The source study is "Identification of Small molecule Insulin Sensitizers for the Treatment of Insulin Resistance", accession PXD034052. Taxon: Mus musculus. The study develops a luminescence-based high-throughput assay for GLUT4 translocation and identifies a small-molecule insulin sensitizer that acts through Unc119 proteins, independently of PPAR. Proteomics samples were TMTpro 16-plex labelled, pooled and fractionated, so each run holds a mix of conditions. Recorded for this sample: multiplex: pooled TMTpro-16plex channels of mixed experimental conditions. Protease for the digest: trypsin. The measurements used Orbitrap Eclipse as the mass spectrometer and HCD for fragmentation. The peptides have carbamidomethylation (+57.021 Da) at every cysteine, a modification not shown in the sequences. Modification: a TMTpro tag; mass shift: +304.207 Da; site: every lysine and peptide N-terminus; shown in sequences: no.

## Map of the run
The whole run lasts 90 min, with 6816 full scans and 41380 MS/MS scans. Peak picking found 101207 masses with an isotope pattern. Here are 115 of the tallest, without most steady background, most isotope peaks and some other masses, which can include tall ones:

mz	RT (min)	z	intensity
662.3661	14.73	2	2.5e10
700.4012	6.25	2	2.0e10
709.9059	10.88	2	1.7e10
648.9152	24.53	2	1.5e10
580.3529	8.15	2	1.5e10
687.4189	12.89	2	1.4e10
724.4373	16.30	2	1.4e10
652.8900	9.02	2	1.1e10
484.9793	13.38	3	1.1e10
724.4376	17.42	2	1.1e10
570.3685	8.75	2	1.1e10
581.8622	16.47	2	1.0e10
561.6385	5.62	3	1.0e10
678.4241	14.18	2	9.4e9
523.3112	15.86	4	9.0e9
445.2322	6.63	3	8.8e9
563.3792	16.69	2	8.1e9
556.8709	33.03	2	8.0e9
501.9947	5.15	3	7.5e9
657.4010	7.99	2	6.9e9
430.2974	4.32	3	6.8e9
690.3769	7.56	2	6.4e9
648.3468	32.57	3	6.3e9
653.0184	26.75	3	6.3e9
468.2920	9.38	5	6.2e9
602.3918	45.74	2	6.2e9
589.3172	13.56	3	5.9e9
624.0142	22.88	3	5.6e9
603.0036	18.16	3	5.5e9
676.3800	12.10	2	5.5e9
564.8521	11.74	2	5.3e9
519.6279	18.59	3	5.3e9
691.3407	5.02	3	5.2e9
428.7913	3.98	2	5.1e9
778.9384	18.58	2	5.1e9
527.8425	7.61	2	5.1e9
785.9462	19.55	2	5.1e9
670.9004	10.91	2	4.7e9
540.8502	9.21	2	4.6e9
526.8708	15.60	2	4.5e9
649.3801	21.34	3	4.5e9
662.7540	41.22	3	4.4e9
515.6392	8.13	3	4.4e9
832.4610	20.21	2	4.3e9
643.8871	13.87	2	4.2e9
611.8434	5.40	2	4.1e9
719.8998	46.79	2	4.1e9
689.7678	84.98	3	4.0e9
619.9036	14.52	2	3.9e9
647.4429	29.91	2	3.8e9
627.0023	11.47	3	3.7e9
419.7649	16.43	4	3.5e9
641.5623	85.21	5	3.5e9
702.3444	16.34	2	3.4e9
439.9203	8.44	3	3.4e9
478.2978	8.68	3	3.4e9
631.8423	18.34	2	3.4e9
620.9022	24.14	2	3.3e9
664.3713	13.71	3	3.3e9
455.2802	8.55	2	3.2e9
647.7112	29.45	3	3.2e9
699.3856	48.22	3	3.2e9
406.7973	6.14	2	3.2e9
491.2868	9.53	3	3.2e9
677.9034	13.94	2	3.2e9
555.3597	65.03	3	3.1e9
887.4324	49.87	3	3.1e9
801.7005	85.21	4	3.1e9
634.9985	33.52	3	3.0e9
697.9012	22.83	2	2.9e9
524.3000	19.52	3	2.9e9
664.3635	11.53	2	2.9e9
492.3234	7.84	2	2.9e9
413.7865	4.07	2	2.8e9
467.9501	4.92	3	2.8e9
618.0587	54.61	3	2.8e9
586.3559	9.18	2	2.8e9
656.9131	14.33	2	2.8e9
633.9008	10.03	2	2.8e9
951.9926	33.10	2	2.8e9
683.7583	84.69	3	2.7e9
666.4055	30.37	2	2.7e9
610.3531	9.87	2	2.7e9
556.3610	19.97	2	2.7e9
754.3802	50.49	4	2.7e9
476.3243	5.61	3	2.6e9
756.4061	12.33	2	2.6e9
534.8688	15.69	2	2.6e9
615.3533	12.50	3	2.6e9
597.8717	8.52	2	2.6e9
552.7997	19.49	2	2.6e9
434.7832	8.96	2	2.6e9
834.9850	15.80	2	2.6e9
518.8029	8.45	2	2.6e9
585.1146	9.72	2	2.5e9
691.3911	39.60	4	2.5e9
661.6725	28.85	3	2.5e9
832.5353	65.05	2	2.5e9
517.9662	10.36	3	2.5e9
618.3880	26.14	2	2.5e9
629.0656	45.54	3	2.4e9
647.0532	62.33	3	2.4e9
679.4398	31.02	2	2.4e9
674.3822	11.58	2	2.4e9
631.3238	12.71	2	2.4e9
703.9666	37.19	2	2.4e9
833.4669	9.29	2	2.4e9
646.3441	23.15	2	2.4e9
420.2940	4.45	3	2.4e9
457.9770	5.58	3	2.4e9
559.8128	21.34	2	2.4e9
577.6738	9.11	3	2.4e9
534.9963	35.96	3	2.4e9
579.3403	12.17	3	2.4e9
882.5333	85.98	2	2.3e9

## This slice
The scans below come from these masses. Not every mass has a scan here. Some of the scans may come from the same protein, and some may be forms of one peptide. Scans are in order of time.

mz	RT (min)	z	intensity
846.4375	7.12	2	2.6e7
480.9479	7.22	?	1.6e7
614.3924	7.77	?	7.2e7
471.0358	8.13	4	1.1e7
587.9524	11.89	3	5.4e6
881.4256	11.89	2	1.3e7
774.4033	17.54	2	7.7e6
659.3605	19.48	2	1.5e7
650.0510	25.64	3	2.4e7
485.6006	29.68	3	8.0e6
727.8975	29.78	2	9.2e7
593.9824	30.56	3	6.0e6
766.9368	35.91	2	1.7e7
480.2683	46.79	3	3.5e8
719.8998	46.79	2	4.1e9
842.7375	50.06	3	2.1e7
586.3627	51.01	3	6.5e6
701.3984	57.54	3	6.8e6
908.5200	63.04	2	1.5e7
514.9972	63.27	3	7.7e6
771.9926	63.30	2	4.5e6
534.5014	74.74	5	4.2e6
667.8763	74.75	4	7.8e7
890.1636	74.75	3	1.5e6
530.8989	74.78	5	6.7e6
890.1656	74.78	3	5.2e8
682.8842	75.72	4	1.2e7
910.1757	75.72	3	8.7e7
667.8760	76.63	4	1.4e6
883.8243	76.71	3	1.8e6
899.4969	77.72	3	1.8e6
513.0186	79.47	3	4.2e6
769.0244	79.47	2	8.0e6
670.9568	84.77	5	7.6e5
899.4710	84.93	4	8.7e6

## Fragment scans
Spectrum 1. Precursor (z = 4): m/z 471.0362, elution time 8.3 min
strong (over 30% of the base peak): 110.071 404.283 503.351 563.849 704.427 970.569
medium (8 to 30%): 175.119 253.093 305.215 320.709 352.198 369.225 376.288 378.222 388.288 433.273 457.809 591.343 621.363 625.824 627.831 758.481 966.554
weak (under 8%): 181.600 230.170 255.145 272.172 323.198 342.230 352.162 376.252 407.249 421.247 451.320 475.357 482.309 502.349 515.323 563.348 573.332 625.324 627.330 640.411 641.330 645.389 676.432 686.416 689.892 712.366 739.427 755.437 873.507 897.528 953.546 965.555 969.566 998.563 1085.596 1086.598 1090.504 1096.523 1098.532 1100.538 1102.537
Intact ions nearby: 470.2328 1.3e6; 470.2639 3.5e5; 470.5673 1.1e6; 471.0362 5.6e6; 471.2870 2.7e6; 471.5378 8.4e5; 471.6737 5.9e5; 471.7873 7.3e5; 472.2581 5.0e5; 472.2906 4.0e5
Fragment ions: 175.119 y1, 272.172 y2, 369.225 y3, 482.309 y4, 457.809 y5^2+, 515.323 y6^2+, 563.849 y7^2+, 621.363 y8^2+, 689.892 y9^2+, 739.427 y10^2+, 404.283 b1, 503.351 b2, 640.411 b3, 320.709 b3^2+, 755.437 b4, 378.222 b4^2+, 255.145 y2-NH3, 352.198 y3-NH3, 376.288 a1, 475.357 a2, 253.093 internal HD, 352.162 internal VHD, 645.389 internal PDK, 110.071 H immonium, 305.215 intact tag
What it could be: {"VVHDPDKLPPR": "secure, 99%"}
Source protein: Mitochondrial inner membrane protein OXA1L (Oxa1l, Q8BGA9)

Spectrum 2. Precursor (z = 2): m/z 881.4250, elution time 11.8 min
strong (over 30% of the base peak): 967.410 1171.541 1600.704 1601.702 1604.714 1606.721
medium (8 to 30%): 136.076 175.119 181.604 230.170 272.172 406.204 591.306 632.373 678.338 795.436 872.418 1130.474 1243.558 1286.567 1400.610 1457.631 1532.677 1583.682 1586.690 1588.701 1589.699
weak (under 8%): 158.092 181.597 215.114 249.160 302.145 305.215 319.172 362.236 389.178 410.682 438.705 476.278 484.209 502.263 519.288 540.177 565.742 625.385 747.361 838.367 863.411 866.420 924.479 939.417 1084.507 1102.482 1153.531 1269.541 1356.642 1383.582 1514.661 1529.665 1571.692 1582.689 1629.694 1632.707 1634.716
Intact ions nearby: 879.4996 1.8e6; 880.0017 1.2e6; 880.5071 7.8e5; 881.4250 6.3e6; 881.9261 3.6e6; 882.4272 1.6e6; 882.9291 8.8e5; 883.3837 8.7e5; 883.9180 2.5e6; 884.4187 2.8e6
Fragment ions: 175.119 y1, 319.172 y3, 406.204 y4, 519.288 y5, 632.373 y6, 795.436 y7, 924.479 y8, 1084.507 y9, 1171.541 y10, 1286.567 y11, 1400.610 y12, 362.236 b1, 476.278 b2, 591.306 b3, 678.338 b4, 838.367 b5, 967.410 b6, 1130.474 b7, 1243.558 b8, 1356.642 b9, 158.092 y1-NH3, 215.114 y2-NH3, 302.145 y3-NH3, 389.178 y4-NH3, 502.263 y5-NH3, 1153.531 y10-H2O, 1269.541 y11-NH3, 1383.582 y12-NH3, 939.417 a6, 1102.482 a7, 872.418 p-H2O^2+, 540.177 internal SCEY, 136.076 Y immonium, 305.215 intact tag
What it could be: {"GNDSCEYLLSSGR": "secure, 99%"}
Source protein: N-acetylneuraminate (7)9-O-acetyltransferase (Casd1, Q7TN73)

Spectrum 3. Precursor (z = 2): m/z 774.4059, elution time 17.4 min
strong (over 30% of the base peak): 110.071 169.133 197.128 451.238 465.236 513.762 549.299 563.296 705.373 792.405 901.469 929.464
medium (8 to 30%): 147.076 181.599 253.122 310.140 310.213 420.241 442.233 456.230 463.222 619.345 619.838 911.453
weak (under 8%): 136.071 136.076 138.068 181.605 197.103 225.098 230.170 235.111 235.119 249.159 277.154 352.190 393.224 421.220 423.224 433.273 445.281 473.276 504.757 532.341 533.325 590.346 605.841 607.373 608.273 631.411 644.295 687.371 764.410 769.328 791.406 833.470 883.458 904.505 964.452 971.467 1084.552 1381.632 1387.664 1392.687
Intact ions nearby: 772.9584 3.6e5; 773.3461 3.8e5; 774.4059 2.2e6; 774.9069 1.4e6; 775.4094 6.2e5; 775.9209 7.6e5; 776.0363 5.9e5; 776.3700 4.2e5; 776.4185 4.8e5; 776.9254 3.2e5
Fragment ions: 147.076 y1, 310.140 y2, 423.224 y3, 619.345 y5, 420.241 b1, 533.325 b2, 590.346 b3, 705.373 b4, 792.405 b5, 929.464 b6, 465.236 b6^2+, 513.762 b7^2+, 563.296 b8^2+, 619.838 b9^2+, 911.453 b6-H2O, 456.230 b6-H2O^2+, 504.757 b7-H2O^2+, 764.410 a5, 901.469 a6, 169.133 internal PV-CO, 197.103 internal SH-CO, 197.128 internal PV, 225.098 internal SH, 235.119 internal HP, 249.159 internal LY-CO, 277.154 internal LY, 310.213 internal PVL, 421.220 internal SHPV, 473.276 internal PVLY, 110.071 H immonium, 136.076 Y immonium
What it could be: {"DLGDSHPVLYQ": "secure, 99%"}
Source protein: Ubiquitin-protein ligase E3A (Ube3a, O08759)

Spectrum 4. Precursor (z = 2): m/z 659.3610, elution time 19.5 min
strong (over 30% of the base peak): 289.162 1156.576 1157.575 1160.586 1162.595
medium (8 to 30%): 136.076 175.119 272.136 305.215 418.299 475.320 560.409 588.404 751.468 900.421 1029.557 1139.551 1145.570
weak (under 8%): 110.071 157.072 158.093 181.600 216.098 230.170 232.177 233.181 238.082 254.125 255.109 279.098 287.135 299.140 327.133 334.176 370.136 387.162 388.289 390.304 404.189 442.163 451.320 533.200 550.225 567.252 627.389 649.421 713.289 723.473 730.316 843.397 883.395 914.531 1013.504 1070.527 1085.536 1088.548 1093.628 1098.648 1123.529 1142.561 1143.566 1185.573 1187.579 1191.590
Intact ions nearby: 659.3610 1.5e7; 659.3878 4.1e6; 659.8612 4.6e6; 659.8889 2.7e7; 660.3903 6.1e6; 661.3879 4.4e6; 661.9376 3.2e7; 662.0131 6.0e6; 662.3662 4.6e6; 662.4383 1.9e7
Fragment ions: 175.119 y1, 289.162 y2, 404.189 y3, 567.252 y4, 730.316 y5, 843.397 y6, 900.421 y7, 418.299 b1, 475.320 b2, 588.404 b3, 751.468 b4, 914.531 b5, 1029.557 b6, 158.093 y1-NH3, 272.136 y2-NH3, 387.162 y3-NH3, 550.225 y4-NH3, 713.289 y5-NH3, 883.395 y7-NH3, 390.304 a1, 560.409 a3, 723.473 a4, 279.098 internal YD, 299.140 internal YY-CO, 327.133 internal YY, 334.176 internal GLY, 442.163 internal YYD, 136.076 Y immonium, 305.215 intact tag
What it could be: {"LGLYYDNR": "secure, 99%"}
Source protein: Ubiquitin-protein ligase E3A (Ube3a, O08759)

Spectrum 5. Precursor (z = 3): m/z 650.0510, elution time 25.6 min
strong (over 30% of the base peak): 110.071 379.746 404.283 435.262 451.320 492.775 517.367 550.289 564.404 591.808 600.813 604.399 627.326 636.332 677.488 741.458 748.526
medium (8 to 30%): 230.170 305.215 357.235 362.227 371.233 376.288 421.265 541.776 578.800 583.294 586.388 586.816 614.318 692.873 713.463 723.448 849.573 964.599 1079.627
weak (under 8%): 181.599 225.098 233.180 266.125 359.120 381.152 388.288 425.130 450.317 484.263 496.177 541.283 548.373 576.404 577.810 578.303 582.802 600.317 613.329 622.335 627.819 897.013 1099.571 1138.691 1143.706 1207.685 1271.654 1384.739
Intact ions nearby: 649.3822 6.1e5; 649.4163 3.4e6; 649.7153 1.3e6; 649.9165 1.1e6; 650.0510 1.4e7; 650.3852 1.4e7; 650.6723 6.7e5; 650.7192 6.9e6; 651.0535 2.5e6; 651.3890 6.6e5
Fragment ions: 451.320 y1, 564.404 y2, 677.488 y3, 748.526 y4, 849.573 y5, 964.599 y6, 1079.627 y7, 1207.685 y8, 404.283 b1, 517.367 b2, 604.399 b3, 741.458 b4, 371.233 b4^2+, 435.262 b5^2+, 492.775 b6^2+, 1099.571 b7, 550.289 b7^2+, 600.813 b8^2+, 1271.654 b9, 636.332 b9^2+, 1384.739 b10, 692.873 b10^2+, 586.388 b3-H2O, 723.448 b4-H2O, 362.227 b4-H2O^2+, 484.263 b6-NH3^2+, 541.283 b7-H2O^2+, 541.776 b7-NH3^2+, 591.808 b8-H2O^2+, 627.326 b9-H2O^2+, 627.819 b9-NH3^2+, 376.288 a1, 576.404 a3, 713.463 a4, 225.098 internal SH, 266.125 internal HQ, 359.120 internal QDD, 381.152 internal HQD, 496.177 internal HQDD, 110.071 H immonium, 305.215 intact tag
What it could be: {"VLSHQDDTALLK": "secure, 99%"}
Source protein: Cullin-5 (Cul5, Q9D5V5)

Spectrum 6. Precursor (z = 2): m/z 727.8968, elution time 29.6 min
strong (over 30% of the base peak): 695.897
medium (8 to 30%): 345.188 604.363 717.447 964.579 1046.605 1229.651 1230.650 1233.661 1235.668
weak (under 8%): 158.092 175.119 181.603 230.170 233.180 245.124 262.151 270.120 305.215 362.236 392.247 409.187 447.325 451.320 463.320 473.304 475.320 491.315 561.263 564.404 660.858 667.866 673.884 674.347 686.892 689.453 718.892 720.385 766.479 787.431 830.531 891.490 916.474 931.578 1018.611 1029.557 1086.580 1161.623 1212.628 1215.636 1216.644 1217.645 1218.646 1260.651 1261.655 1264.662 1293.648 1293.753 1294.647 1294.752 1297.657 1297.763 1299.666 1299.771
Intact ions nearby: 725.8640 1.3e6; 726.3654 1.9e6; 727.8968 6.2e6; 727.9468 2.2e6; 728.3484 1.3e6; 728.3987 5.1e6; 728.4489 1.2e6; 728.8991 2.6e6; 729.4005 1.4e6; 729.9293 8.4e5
Fragment ions: 175.119 y1, 262.151 y2, 409.187 y3, 362.236 b1, 475.320 b2, 604.363 b3, 717.447 b4, 830.531 b5, 931.578 b6, 1046.605 b7, 158.092 y1-NH3, 245.124 y2-NH3, 345.188 y3-CH4SO, 561.263 y5-CH4SO, 674.347 y6-CH4SO, 787.431 y7-CH4SO, 916.474 y8-CH4SO, 1029.557 y9-CH4SO, 447.325 a2, 689.453 a4, 1018.611 a7, 695.897 p-CH4SO^2+, 718.892 p-H2O^2+, 305.215 intact tag
What it could be: {"GLEILTDM[+15.9949]SR": "secure, 99%"}
Source protein: T-complex protein 1 subunit delta (Cct4, P80315)

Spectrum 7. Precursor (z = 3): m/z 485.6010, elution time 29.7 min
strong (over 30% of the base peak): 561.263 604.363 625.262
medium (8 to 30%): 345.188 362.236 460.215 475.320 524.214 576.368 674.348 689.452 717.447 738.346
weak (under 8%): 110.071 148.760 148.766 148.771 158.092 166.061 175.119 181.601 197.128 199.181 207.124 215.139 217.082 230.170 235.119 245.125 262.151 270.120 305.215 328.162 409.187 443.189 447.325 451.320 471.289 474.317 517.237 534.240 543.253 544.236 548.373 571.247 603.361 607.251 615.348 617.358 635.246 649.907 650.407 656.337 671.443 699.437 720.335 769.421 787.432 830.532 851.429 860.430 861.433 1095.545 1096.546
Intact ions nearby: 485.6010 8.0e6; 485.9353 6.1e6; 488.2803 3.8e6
Same neutral mass as scan 6, at another charge and at about the same time. Recurring here: scan 6's b1, b2, b3, b4, b5, y1, y2 and y3.
Fragment ions: 175.119 y1, 262.151 y2, 409.187 y3, 524.214 y4, 625.262 y5, 738.346 y6, 851.429 y7, 362.236 b1, 475.320 b2, 604.363 b3, 717.447 b4, 830.532 b5, 158.092 y1-NH3, 245.125 y2-NH3, 345.188 y3-CH4SO, 460.215 y4-CH4SO, 561.263 y5-CH4SO, 607.251 y5-H2O, 674.348 y6-CH4SO, 720.335 y6-H2O, 787.432 y7-CH4SO, 699.437 b4-H2O, 447.325 a2, 576.368 a3, 689.452 a4, 197.128 internal LT-H2O, 215.139 internal LT, 217.082 internal TD, 305.215 intact tag
What it could be: {"GLEILTDM[+15.9949]SR": "secure, 99%"}
Source protein: T-complex protein 1 subunit delta (Cct4, P80315)

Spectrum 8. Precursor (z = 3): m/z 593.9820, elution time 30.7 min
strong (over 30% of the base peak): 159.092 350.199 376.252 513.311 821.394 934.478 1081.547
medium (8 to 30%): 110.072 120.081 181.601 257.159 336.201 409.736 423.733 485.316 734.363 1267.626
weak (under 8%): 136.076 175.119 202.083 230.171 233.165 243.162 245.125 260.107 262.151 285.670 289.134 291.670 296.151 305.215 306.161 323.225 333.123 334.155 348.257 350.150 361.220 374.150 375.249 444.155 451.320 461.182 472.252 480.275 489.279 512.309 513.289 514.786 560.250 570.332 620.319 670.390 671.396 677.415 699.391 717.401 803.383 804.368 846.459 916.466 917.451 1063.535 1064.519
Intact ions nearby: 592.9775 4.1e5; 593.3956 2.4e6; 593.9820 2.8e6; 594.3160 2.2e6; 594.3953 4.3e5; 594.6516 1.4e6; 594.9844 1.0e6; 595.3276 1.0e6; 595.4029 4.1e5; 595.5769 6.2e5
Fragment ions: 175.119 y1, 262.151 y2, 361.220 y3, 489.279 y4, 620.319 y5, 734.363 y6, 821.394 y7, 934.478 y8, 1081.547 y9, 1267.626 y10, 376.252 b1, 513.311 b2, 257.159 b2^2+, 699.391 b3, 350.199 b3^2+, 846.459 b4, 423.733 b4^2+, 480.275 b5^2+, 245.125 y2-NH3, 472.252 y4-NH3, 803.383 y7-H2O, 804.368 y7-NH3, 916.466 y8-H2O, 917.451 y8-NH3, 1063.535 y9-H2O, 1064.519 y9-NH3, 514.786 b6-H2O^2+, 348.257 a1, 485.316 a2, 671.396 a3, 202.083 internal SN, 260.107 internal MQ, 306.161 internal WF-CO, 333.123 internal SNM, 334.155 internal WF, 374.150 internal NMQ, 461.182 internal SNMQ, 110.072 H immonium, 120.081 F immonium, 159.092 W immonium, 305.215 intact tag
What it could be: {"AHWFISNMQVSR": "secure, 99%"}
Source protein: Tapasin-related protein (Tapbpl, Q8VD31)

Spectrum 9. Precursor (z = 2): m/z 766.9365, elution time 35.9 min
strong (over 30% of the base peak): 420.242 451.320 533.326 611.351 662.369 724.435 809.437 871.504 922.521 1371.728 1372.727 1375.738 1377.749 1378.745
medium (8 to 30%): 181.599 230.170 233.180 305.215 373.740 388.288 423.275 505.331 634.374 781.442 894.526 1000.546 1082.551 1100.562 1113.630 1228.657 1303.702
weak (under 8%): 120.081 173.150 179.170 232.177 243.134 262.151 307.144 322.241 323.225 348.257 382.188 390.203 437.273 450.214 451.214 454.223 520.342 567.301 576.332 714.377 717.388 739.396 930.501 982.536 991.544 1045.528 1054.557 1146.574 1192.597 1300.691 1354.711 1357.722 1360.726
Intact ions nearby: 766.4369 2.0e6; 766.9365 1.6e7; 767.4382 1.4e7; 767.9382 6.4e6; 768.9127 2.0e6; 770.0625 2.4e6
Fragment ions: 451.320 y1, 611.351 y2, 724.435 y3, 871.504 y4, 1000.546 y5, 1113.630 y6, 420.242 b1, 533.326 b2, 662.369 b3, 809.437 b4, 922.521 b5, 1082.551 b6, 982.536 y5-H2O, 505.331 a2, 634.374 a3, 781.442 a4, 894.526 a5, 1054.557 a6, 243.134 internal IE, 390.203 internal IEF, 120.081 F immonium, 305.215 intact tag
What it could be: {"DIEFICK": "secure, 99%"}
Source protein: T-complex protein 1 subunit delta (Cct4, P80315)

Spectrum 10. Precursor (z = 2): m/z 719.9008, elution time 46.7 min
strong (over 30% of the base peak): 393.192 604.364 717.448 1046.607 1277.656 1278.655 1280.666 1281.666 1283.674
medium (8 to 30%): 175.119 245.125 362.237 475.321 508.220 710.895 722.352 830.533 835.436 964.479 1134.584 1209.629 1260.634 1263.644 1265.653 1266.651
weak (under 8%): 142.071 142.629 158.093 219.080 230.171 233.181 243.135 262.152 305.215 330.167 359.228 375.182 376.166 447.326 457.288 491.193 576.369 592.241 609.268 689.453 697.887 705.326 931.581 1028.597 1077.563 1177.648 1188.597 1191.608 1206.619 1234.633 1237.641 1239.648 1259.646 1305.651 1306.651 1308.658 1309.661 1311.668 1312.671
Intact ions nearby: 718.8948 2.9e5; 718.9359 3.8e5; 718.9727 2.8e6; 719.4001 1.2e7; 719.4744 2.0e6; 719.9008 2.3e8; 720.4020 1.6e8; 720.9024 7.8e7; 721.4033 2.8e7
Against scan 6, this peptide measures about 15.99 Da lighter. Shared peaks include that scan's b2, b3, b4, b5, b6, b7, y1 and y2. Moved by the same mass: that scan's y3 to 393.192.
Fragment ions: 175.119 y1, 262.152 y2, 393.192 y3, 508.220 y4, 609.268 y5, 722.352 y6, 835.436 y7, 964.479 y8, 1077.563 y9, 362.237 b1, 475.321 b2, 604.364 b3, 717.448 b4, 830.533 b5, 931.581 b6, 1046.607 b7, 1177.648 b8, 158.093 y1-NH3, 245.125 y2-NH3, 375.182 y3-H2O, 376.166 y3-NH3, 491.193 y4-NH3, 592.241 y5-NH3, 705.326 y6-NH3, 1028.597 b7-H2O, 447.326 a2, 576.369 a3, 689.453 a4, 710.895 p-H2O^2+, 219.080 internal MS, 243.135 internal LE, 330.167 internal LTD, 305.215 intact tag
What it could be: {"GLEILTDMSR": "secure, 99%"}
Source protein: T-complex protein 1 subunit delta (Cct4, P80315)

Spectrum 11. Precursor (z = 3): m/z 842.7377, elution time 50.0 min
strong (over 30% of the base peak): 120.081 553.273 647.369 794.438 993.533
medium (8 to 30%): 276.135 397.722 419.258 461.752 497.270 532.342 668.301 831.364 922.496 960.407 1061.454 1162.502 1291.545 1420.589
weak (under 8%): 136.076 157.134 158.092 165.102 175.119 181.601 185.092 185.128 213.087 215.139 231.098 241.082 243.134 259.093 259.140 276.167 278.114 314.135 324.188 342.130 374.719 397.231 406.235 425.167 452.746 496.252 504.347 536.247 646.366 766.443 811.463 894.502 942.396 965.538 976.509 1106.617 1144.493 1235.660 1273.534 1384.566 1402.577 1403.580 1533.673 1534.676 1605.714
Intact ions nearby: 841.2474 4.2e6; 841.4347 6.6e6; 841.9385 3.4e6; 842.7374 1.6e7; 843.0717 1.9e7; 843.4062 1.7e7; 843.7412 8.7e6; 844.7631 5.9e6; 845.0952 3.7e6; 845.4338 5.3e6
Fragment ions: 175.119 y1, 276.167 y2, 496.252 y4, 553.273 y5, 668.301 y6, 831.364 y7, 960.407 y8, 1061.454 y9, 1162.502 y10, 1291.545 y11, 1420.589 y12, 1533.673 y13, 419.258 b1, 532.342 b2, 647.369 b3, 794.438 b4, 922.496 b5, 993.533 b6, 1106.617 b7, 1235.660 b8, 158.092 y1-NH3, 259.140 y2-NH3, 536.247 y5-NH3, 942.396 y8-H2O, 1144.493 y10-H2O, 1273.534 y11-H2O, 1402.577 y12-H2O, 976.509 b6-NH3, 504.347 a2, 766.443 a4, 894.502 a5, 965.538 a6, 157.134 internal AL-CO, 185.128 internal AL, 213.087 internal ET-H2O, 215.139 internal LE-CO, 231.098 internal ET, 241.082 internal EE-H2O, 243.134 internal LE, 259.093 internal EE, 276.135 internal FQ, 278.114 internal GGY, 120.081 F immonium, 136.076 Y immonium, 1403.580 y12-H2O 13C, 1534.676 y13 13C
What it could be: {"NLDFQALEETTEYDGGYTR": "secure, 99%"}
Source protein: Ubiquitin-protein ligase E3A (Ube3a, O08759)

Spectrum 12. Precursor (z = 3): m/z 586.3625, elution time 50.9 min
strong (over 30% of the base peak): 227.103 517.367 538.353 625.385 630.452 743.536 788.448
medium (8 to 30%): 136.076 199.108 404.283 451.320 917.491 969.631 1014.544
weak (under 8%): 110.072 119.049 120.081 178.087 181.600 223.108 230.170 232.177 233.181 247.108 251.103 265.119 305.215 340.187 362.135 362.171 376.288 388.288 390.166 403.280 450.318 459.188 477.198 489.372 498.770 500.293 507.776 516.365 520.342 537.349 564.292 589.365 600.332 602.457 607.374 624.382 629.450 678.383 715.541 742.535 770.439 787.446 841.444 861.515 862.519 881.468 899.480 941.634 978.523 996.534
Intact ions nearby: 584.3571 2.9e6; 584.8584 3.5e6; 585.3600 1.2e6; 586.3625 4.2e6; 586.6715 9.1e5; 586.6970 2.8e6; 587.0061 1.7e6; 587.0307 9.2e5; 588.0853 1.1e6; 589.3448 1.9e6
Fragment ions: 451.320 y1, 538.353 y2, 625.385 y3, 788.448 y4, 917.491 y5, 1014.544 y6, 507.776 y6^2+, 404.283 b1, 517.367 b2, 630.452 b3, 743.536 b4, 969.631 b6, 520.342 y2-H2O, 607.374 y3-H2O, 770.439 y4-H2O, 899.480 y5-H2O, 996.534 y6-H2O, 498.770 y6-H2O^2+, 376.288 a1, 489.372 a2, 602.457 a3, 715.541 a4, 941.634 a6, 199.108 internal PE-CO, 223.108 internal YS-CO, 227.103 internal PE, 251.103 internal YS, 340.187 internal LPE, 390.166 internal PEY, 477.198 internal PEYS, 136.076 Y immonium, 305.215 intact tag
What it could be: {"VLLLPEYSSK": "secure, 99%"}
Source protein: Ubiquitin-protein ligase E3A (Ube3a, O08759)

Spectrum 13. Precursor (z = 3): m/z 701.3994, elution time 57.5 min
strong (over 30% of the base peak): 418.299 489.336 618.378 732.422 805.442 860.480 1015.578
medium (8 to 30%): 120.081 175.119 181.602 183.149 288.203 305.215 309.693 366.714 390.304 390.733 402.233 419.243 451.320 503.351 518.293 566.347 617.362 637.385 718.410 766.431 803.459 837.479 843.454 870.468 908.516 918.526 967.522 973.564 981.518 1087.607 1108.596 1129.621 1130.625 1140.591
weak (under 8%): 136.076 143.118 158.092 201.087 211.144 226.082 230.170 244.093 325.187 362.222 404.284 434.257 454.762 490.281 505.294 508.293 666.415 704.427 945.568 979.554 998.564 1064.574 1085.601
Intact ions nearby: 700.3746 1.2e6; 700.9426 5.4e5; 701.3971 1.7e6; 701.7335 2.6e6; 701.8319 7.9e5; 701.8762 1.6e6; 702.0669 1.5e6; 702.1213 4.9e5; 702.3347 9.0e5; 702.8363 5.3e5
Fragment ions: 175.119 y1, 288.203 y2, 518.293 y4, 617.362 y5, 718.410 y6, 805.442 y7, 918.526 y8, 1015.578 y9, 508.293 y9^2+, 1129.621 y10, 418.299 b1, 489.336 b2, 618.378 b3, 732.422 b4, 803.459 b5, 860.480 b6, 973.564 b7, 1087.607 b8, 158.092 y1-NH3, 843.454 b6-NH3, 390.304 a1, 704.427 a4, 945.568 a7, 183.149 internal PI-CO, 201.087 internal AE, 211.144 internal PI, 226.082 internal EN-H2O, 244.093 internal EN, 325.187 internal LNP, 305.215 intact tag, 1130.625 y10 13C
What it could be: {"LAENAGLNPISTVTELR": "secure, 99%"}
Source protein: T-complex protein 1 subunit delta (Cct4, P80315)

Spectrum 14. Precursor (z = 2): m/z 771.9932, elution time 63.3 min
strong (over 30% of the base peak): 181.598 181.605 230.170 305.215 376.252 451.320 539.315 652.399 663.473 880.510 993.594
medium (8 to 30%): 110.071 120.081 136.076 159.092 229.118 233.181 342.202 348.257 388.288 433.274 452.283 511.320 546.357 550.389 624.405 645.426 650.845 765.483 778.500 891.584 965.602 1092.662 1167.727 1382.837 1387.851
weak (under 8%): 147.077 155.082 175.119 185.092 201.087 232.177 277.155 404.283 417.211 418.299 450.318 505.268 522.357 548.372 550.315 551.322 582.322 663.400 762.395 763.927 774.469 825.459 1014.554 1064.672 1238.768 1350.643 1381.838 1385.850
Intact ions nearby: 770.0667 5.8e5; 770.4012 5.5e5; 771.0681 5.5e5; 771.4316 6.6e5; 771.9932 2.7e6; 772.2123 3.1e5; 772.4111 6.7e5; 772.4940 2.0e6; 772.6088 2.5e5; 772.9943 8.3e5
Fragment ions: 451.320 y1, 550.389 y2, 663.473 y3, 778.500 y4, 891.584 y5, 1167.727 y7, 376.252 b1, 539.315 b2, 652.399 b3, 765.483 b4, 880.510 b5, 993.594 b6, 1092.662 b7, 348.257 a1, 511.320 a2, 624.405 a3, 965.602 a6, 1064.672 a7, 229.118 internal LN[+0.9840], 277.155 internal YI, 342.202 internal ILN[+0.9840], 505.268 internal YILN[+0.9840], 136.076 Y immonium, 305.215 intact tag
What it could be: {"AYILN[+0.9840]LVK": "secure, 99%"}
Source protein: T-complex protein 1 subunit delta (Cct4, P80315)

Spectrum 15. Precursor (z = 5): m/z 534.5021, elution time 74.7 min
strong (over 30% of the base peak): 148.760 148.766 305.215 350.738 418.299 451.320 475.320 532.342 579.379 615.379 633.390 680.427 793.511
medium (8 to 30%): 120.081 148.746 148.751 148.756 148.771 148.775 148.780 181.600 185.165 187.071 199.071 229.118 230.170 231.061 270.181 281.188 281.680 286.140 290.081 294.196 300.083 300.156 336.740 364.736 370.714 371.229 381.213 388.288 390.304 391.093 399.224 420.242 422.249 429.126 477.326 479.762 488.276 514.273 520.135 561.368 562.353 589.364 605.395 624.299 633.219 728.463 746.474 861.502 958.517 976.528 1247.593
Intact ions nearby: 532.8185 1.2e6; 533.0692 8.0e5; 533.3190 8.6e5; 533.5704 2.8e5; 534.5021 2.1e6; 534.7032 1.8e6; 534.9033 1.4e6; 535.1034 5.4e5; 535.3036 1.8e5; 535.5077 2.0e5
Fragment ions: 451.320 y1, 579.379 y2, 680.427 y3, 793.511 y4, 418.299 b1, 475.320 b2, 532.342 b3, 633.390 b4, 746.474 b5, 861.502 b6, 976.528 b7, 561.368 y2-H2O, 562.353 y2-NH3, 281.680 y2-NH3^2+, 615.379 b4-H2O, 728.463 b5-H2O, 958.517 b7-H2O, 1247.593 b9-H2O, 390.304 a1, 605.395 a4, 187.071 internal EG, 229.118 internal ID, 231.061 internal DD, 270.181 internal GLV, 286.140 internal VEG, 290.081 internal CE, 300.156 internal EGL, 391.093 internal DDC, 399.224 internal LVEG, 520.135 internal DDCE, 305.215 intact tag
What it could be: {"LGGTIDDCELVEGLVLTQK": "secure, 99%"}
Source protein: T-complex protein 1 subunit delta (Cct4, P80315)

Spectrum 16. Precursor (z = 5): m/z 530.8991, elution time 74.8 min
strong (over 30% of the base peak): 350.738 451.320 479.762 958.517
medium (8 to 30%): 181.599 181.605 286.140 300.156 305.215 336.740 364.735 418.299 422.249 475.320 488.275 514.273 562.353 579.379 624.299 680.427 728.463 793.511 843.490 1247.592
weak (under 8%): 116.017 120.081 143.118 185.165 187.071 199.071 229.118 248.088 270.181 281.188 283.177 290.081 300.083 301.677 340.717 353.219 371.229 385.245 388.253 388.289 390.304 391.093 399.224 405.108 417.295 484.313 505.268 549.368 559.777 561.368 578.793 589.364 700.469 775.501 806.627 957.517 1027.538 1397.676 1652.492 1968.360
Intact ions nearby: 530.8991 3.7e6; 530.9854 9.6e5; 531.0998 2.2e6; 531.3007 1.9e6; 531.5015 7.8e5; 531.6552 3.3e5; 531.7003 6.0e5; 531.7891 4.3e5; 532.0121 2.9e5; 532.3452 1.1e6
Relative to scan 15, the neutral mass is about 18.02 Da lighter. The peaks in common include that scan's b1, b2, y1, y2, y3 and y4. Shifted by that mass: that scan's b5 to 728.463, b6 to 843.490, b7 to 958.517.
Fragment ions: 451.320 y1, 579.379 y2, 680.427 y3, 340.717 y3^2+, 793.511 y4, 418.299 b1, 475.320 b2, 728.463 b5, 843.490 b6, 958.517 b7, 1247.592 b9, 561.368 y2-H2O, 562.353 y2-NH3, 775.501 y4-H2O, 388.253 y4-H2O^2+, 390.304 a1, 700.469 a5, 270.181 internal GLV, 286.140 internal VEG, 300.156 internal EGL, 391.093 internal DDC, 399.224 internal LVEG, 405.108 internal DCE, 305.215 intact tag
What it could be: {"LGGT[-18.0106]IDDCELVEGLVLTQK": "favoured, 80%", "none of these": "outside chance, 20%"}
Source protein: T-complex protein 1 subunit delta (Cct4, P80315), if the peptide is right

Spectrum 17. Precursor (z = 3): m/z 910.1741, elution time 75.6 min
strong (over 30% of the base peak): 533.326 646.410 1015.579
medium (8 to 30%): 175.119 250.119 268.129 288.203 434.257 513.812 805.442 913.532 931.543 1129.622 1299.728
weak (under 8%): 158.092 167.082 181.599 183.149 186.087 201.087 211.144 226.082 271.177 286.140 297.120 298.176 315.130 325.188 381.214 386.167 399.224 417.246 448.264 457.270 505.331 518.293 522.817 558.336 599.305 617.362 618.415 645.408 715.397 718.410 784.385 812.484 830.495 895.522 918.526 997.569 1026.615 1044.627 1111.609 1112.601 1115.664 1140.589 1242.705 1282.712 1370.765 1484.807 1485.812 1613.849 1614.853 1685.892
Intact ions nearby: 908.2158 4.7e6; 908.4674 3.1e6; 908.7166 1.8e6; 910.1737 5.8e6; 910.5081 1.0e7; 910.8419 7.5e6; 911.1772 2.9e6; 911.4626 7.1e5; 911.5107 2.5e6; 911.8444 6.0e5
Against scan 13, this peptide measures about 626.32 Da heavier. The peaks in common include scan 13's y2, y4, y5, y6, y7, y8, y9 and y10. Moved by the same mass: that scan's b1 to 1044.627 (b7 here), b2 to 1115.664 (b8 here).
Fragment ions: 175.119 y1, 288.203 y2, 417.246 y3, 518.293 y4, 617.362 y5, 718.410 y6, 805.442 y7, 918.526 y8, 1015.579 y9, 1129.622 y10, 1242.705 y11, 1299.728 y12, 1370.765 y13, 1484.807 y14, 1613.849 y15, 434.257 b1, 533.326 b2, 646.410 b3, 830.495 b5, 931.543 b6, 1044.627 b7, 1115.664 b8, 158.092 y1-NH3, 271.177 y2-NH3, 997.569 y9-H2O, 1111.609 y10-H2O, 1112.601 y10-NH3, 1282.712 y12-NH3, 812.484 b5-H2O, 913.532 b6-H2O, 1026.615 b7-H2O, 505.331 a2, 618.415 a3, 183.149 internal IP-CO, 186.087 internal NA, 201.087 internal AE, 211.144 internal IP, 268.129 internal PST-H2O, 286.140 internal PST, 297.120 internal AEN-H2O, 298.176 internal IPS, 315.130 internal AEN, 325.188 internal LNP, 386.167 internal AENA, 399.224 internal IPST, 599.305 internal PSTLAE, 1485.812 y14 13C, 1614.853 y15 13C
What it could be: {"EVIPSTLAENAGLNPISTVTELR": "secure, 99%"}
Source protein: T-complex protein 1 subunit delta (Cct4, P80315)

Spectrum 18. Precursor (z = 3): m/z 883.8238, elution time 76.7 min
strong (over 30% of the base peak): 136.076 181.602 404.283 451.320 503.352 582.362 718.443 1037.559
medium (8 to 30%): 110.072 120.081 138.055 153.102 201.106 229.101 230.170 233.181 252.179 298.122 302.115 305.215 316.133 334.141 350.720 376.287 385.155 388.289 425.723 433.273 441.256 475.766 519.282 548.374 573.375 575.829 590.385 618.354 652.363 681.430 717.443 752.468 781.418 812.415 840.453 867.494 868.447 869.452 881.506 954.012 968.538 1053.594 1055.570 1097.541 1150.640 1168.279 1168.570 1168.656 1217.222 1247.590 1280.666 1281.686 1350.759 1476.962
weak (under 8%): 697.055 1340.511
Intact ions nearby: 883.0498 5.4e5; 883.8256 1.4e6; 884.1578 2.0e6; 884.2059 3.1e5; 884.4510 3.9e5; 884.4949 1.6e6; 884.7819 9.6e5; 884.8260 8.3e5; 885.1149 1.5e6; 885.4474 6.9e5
Fragment ions: 451.320 y1, 582.362 y2, 681.430 y3, 752.468 y4, 867.494 y5, 1053.594 y7, 1281.686 y9, 404.283 b1, 503.352 b2, 590.385 b3, 718.443 b4, 881.506 b5, 968.538 b6, 1055.570 b7, 1168.656 b8, 1037.559 b7-H2O, 1150.640 b8-H2O, 1350.759 b10-H2O, 376.287 a1, 201.106 internal PM-CO, 229.101 internal PM, 298.122 internal SPM-H2O, 316.133 internal SPM, 136.076 Y immonium, 305.215 intact tag
What it could be: {"VVSQYSSLLSPMSVN[+0.9840]AVMK": "secure, 99%"}
Source protein: T-complex protein 1 subunit delta (Cct4, P80315)

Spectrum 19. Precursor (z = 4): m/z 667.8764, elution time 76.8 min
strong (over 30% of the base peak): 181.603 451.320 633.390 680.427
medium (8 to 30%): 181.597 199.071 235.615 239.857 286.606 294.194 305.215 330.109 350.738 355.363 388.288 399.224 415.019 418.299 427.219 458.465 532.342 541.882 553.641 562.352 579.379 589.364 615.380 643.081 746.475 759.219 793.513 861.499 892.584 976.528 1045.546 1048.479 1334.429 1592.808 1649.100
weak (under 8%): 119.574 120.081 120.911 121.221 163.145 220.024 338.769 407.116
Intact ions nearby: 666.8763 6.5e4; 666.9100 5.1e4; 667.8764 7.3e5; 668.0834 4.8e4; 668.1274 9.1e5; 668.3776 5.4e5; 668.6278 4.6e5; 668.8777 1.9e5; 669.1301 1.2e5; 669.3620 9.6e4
The same neutral mass as scan 15, at another charge, but 2 min later. Shared peaks include that scan's b4, b5, b6, b7, y1, y2, y3 and y4.
Fragment ions: 451.320 y1, 579.379 y2, 680.427 y3, 793.513 y4, 892.584 y5, 418.299 b1, 532.342 b3, 633.390 b4, 746.475 b5, 861.499 b6, 976.528 b7, 562.352 y2-NH3, 615.380 b4-H2O, 399.224 internal LVEG, 305.215 intact tag
What it could be: {"LGGTIDDCELVEGLVLTQK": "secure, 99%"}
Source protein: T-complex protein 1 subunit delta (Cct4, P80315)

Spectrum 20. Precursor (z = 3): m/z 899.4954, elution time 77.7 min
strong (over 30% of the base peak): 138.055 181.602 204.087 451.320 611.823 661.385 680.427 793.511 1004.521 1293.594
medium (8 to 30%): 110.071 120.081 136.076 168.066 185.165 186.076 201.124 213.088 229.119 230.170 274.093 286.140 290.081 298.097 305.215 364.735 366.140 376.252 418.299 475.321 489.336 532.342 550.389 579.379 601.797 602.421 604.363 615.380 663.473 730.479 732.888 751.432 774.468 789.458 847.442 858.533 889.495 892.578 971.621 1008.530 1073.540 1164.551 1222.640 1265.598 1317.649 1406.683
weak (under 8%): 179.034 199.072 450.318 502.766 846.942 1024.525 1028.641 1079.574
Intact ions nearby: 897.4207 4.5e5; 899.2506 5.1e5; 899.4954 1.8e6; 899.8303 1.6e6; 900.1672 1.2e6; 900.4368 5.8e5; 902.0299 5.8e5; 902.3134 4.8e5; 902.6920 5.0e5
Relative to scan 19, this peptide measures about 27.99 Da heavier. Shared peaks include that scan's b1, b3, y1, y2, y3, y4 and y5. Shifted by that mass: scan 19's b4 to 661.385, b5 to 774.468, b6 to 889.495, b7 to 1004.521.
Fragment ions: 451.320 y1, 579.379 y2, 680.427 y3, 793.511 y4, 892.578 y5, 418.299 b1, 475.321 b2, 532.342 b3, 661.385 b4, 774.468 b5, 889.495 b6, 1004.521 b7, 1164.551 b8, 1293.594 b9, 1406.683 b10, 1265.598 a9, 286.140 internal VEG, 305.215 intact tag
What it could be: {"LGGT[+27.9949]IDDCELVEGLVLTQK": "probable, 90%"}
Source protein: T-complex protein 1 subunit delta (Cct4, P80315)

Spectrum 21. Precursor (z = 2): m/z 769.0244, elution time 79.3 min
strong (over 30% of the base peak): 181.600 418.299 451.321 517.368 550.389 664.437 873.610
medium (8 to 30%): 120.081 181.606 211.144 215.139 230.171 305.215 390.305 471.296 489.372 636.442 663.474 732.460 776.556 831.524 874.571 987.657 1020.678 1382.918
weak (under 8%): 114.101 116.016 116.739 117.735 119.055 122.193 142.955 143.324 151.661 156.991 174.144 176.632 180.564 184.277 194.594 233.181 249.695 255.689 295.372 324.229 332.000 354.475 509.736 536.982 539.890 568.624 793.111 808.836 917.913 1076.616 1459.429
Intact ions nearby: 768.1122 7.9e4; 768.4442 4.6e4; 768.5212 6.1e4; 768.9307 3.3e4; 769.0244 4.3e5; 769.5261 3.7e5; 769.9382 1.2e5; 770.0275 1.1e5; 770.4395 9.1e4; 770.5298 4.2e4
Fragment ions: 451.321 y1, 550.389 y2, 663.474 y3, 776.556 y4, 873.610 y5, 1020.678 y6, 418.299 b1, 517.368 b2, 664.437 b3, 874.571 b5, 987.657 b6, 390.305 a1, 489.372 a2, 636.442 a3, 211.144 internal PL, 324.229 internal PLI, 471.296 internal FPLI, 120.081 F immonium, 305.215 intact tag
What it could be: {"LVFPLIVK": "secure, 99%"}
Source protein: Mitochondrial inner membrane protein OXA1L (Oxa1l, Q8BGA9)

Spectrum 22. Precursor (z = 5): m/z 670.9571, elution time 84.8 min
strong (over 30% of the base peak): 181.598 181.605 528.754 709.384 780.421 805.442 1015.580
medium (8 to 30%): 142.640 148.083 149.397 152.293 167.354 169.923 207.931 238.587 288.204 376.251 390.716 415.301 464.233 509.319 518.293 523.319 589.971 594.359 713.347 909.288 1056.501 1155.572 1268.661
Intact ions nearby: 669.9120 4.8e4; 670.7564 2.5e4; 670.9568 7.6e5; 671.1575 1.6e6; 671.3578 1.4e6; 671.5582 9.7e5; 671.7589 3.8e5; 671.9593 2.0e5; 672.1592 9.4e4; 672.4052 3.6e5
Relative to scan 17, the neutral mass is about 622.25 Da heavier. Shared peaks include scan 17's y2, y4, y7 and y9. Shifted by that mass: scan 17's b1 to 1056.501 (b7 here), b2 to 1155.572 (b8 here), b3 to 1268.661 (b9 here).
Fragment ions: 288.204 y2, 518.293 y4, 805.442 y7, 1015.580 y9, 376.251 b1, 523.319 b2, 594.359 b3, 709.384 b4, 780.421 b5, 1056.501 b7, 1155.572 b8, 1268.661 b9
What it could be: {"AFADAM[+15.9949]EVIPSTLAENAGLNPISTVTELR": "probable, 90%"}
Source protein: T-complex protein 1 subunit delta (Cct4, P80315)

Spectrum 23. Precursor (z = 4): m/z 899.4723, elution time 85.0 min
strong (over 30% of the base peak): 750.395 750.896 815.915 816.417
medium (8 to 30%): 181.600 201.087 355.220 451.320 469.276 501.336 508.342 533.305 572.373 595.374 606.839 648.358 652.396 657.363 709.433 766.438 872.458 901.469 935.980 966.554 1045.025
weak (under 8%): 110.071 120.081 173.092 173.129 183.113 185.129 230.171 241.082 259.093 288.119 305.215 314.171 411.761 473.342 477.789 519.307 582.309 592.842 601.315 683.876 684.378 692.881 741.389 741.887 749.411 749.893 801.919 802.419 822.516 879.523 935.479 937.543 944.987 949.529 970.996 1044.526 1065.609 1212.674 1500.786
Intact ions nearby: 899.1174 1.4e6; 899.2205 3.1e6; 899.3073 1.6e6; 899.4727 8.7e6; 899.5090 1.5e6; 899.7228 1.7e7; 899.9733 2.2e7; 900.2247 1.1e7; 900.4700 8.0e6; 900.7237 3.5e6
Fragment ions: 451.320 y1, 508.342 y2, 595.374 y3, 652.396 y4, 766.438 y5, 879.523 y6, 966.554 y7, 501.336 b2, 572.373 b3, 709.433 b4, 355.220 b4^2+, 822.516 b5, 411.761 b5^2+, 937.543 b6, 469.276 b6^2+, 1065.609 b7, 533.305 b7^2+, 1212.674 b8, 606.839 b8^2+, 657.363 b9^2+, 692.881 b10^2+, 750.395 b11^2+, 815.915 b12^2+, 872.458 b13^2+, 1044.526 b17^2+, 749.411 y5-NH3, 949.529 y7-NH3, 648.358 b9-H2O^2+, 683.876 b10-H2O^2+, 741.389 b11-H2O^2+, 741.887 b11-NH3^2+, 935.479 b15-H2O^2+, 970.996 b16-H2O^2+, 473.342 a2, 173.092 internal TA, 185.129 internal LA, 201.087 internal AE, 241.082 internal EE-H2O, 259.093 internal EE, 288.119 internal TAD, 314.171 internal AEL, 110.071 H immonium, 120.081 F immonium, 305.215 intact tag, 684.378 b10-H2O^2+ 13C, 750.896 b11^2+ 13C, 816.417 b12^2+ 13C, 935.980 b15-H2O^2+ 13C
What it could be: {"PVAHIDQFTADMLGSAELAEEVSLNGSGK": "secure, 99%"}
Source protein: T-complex protein 1 subunit delta (Cct4, P80315)

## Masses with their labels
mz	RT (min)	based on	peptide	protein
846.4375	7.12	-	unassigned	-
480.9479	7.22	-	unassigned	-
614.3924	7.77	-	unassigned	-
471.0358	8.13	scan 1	VVHDPDKLPPR	Oxa1l
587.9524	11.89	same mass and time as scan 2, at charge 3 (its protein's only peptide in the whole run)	GNDSCEYLLSSGR	Casd1 (rests on one peptide)
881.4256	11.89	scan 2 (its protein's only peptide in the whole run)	GNDSCEYLLSSGR	Casd1 (rests on one peptide)
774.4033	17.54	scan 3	DLGDSHPVLYQ	Ube3a
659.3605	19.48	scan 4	LGLYYDNR	Ube3a
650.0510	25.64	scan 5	VLSHQDDTALLK	Cul5
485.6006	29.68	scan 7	GLEILTDM[+15.9949]SR	Cct4
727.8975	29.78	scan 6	GLEILTDM[+15.9949]SR	Cct4
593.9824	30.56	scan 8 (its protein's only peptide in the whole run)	AHWFISNMQVSR	Tapbpl (rests on one peptide)
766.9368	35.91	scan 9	DIEFICK	Cct4
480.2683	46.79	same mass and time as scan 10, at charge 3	GLEILTDMSR	Cct4
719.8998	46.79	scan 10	GLEILTDMSR	Cct4
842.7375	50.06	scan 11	NLDFQALEETTEYDGGYTR	Ube3a
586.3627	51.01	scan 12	VLLLPEYSSK	Ube3a
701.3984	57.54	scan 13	LAENAGLNPISTVTELR	Cct4
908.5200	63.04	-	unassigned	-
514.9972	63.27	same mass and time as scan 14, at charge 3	AYILN[+0.9840]LVK	Cct4
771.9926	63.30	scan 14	AYILN[+0.9840]LVK	Cct4
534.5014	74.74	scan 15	LGGTIDDCELVEGLVLTQK	Cct4
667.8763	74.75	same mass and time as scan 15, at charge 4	LGGTIDDCELVEGLVLTQK	Cct4
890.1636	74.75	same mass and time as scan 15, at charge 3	LGGTIDDCELVEGLVLTQK	Cct4
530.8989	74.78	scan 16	LGGT[-18.0106]IDDCELVEGLVLTQK (uncertain)	Cct4, if the peptide is right
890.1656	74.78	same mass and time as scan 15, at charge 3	LGGTIDDCELVEGLVLTQK	Cct4
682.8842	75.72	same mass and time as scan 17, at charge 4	EVIPSTLAENAGLNPISTVTELR	Cct4
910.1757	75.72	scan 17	EVIPSTLAENAGLNPISTVTELR	Cct4
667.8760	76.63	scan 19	LGGTIDDCELVEGLVLTQK	Cct4
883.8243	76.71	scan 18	VVSQYSSLLSPMSVN[+0.9840]AVMK	Cct4
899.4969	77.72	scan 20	LGGT[+27.9949]IDDCELVEGLVLTQK	Cct4
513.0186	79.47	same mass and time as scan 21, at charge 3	LVFPLIVK	Oxa1l
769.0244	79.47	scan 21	LVFPLIVK	Oxa1l
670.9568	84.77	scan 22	AFADAM[+15.9949]EVIPSTLAENAGLNPISTVTELR	Cct4
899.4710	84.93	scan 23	PVAHIDQFTADMLGSAELAEEVSLNGSGK	Cct4

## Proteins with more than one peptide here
- Scans 1 and 21: 2 peptides of Mitochondrial inner membrane protein OXA1L (Oxa1l, Q8BGA9). These scans cover residues 149-156 and 343-353 of its 433 residues.
- Scans 3, 4, 11 and 12: 4 peptides of Ubiquitin-protein ligase E3A (Ube3a, O08759). These scans cover residues 486-493, 645-655, 759-777 and 841-850 of its 870 residues.
- Scans 6, 7, 9, 10, 13, 14, 15, 17, 18, 19, 20, 22 and 23: 9 peptides of T-complex protein 1 subunit delta (Cct4, P80315). These scans cover residues 144-153, 175-193, 214-232, 281-288, 332-338, 344-372 and 453-481 of its 539 residues. Scan 16 may belong here too.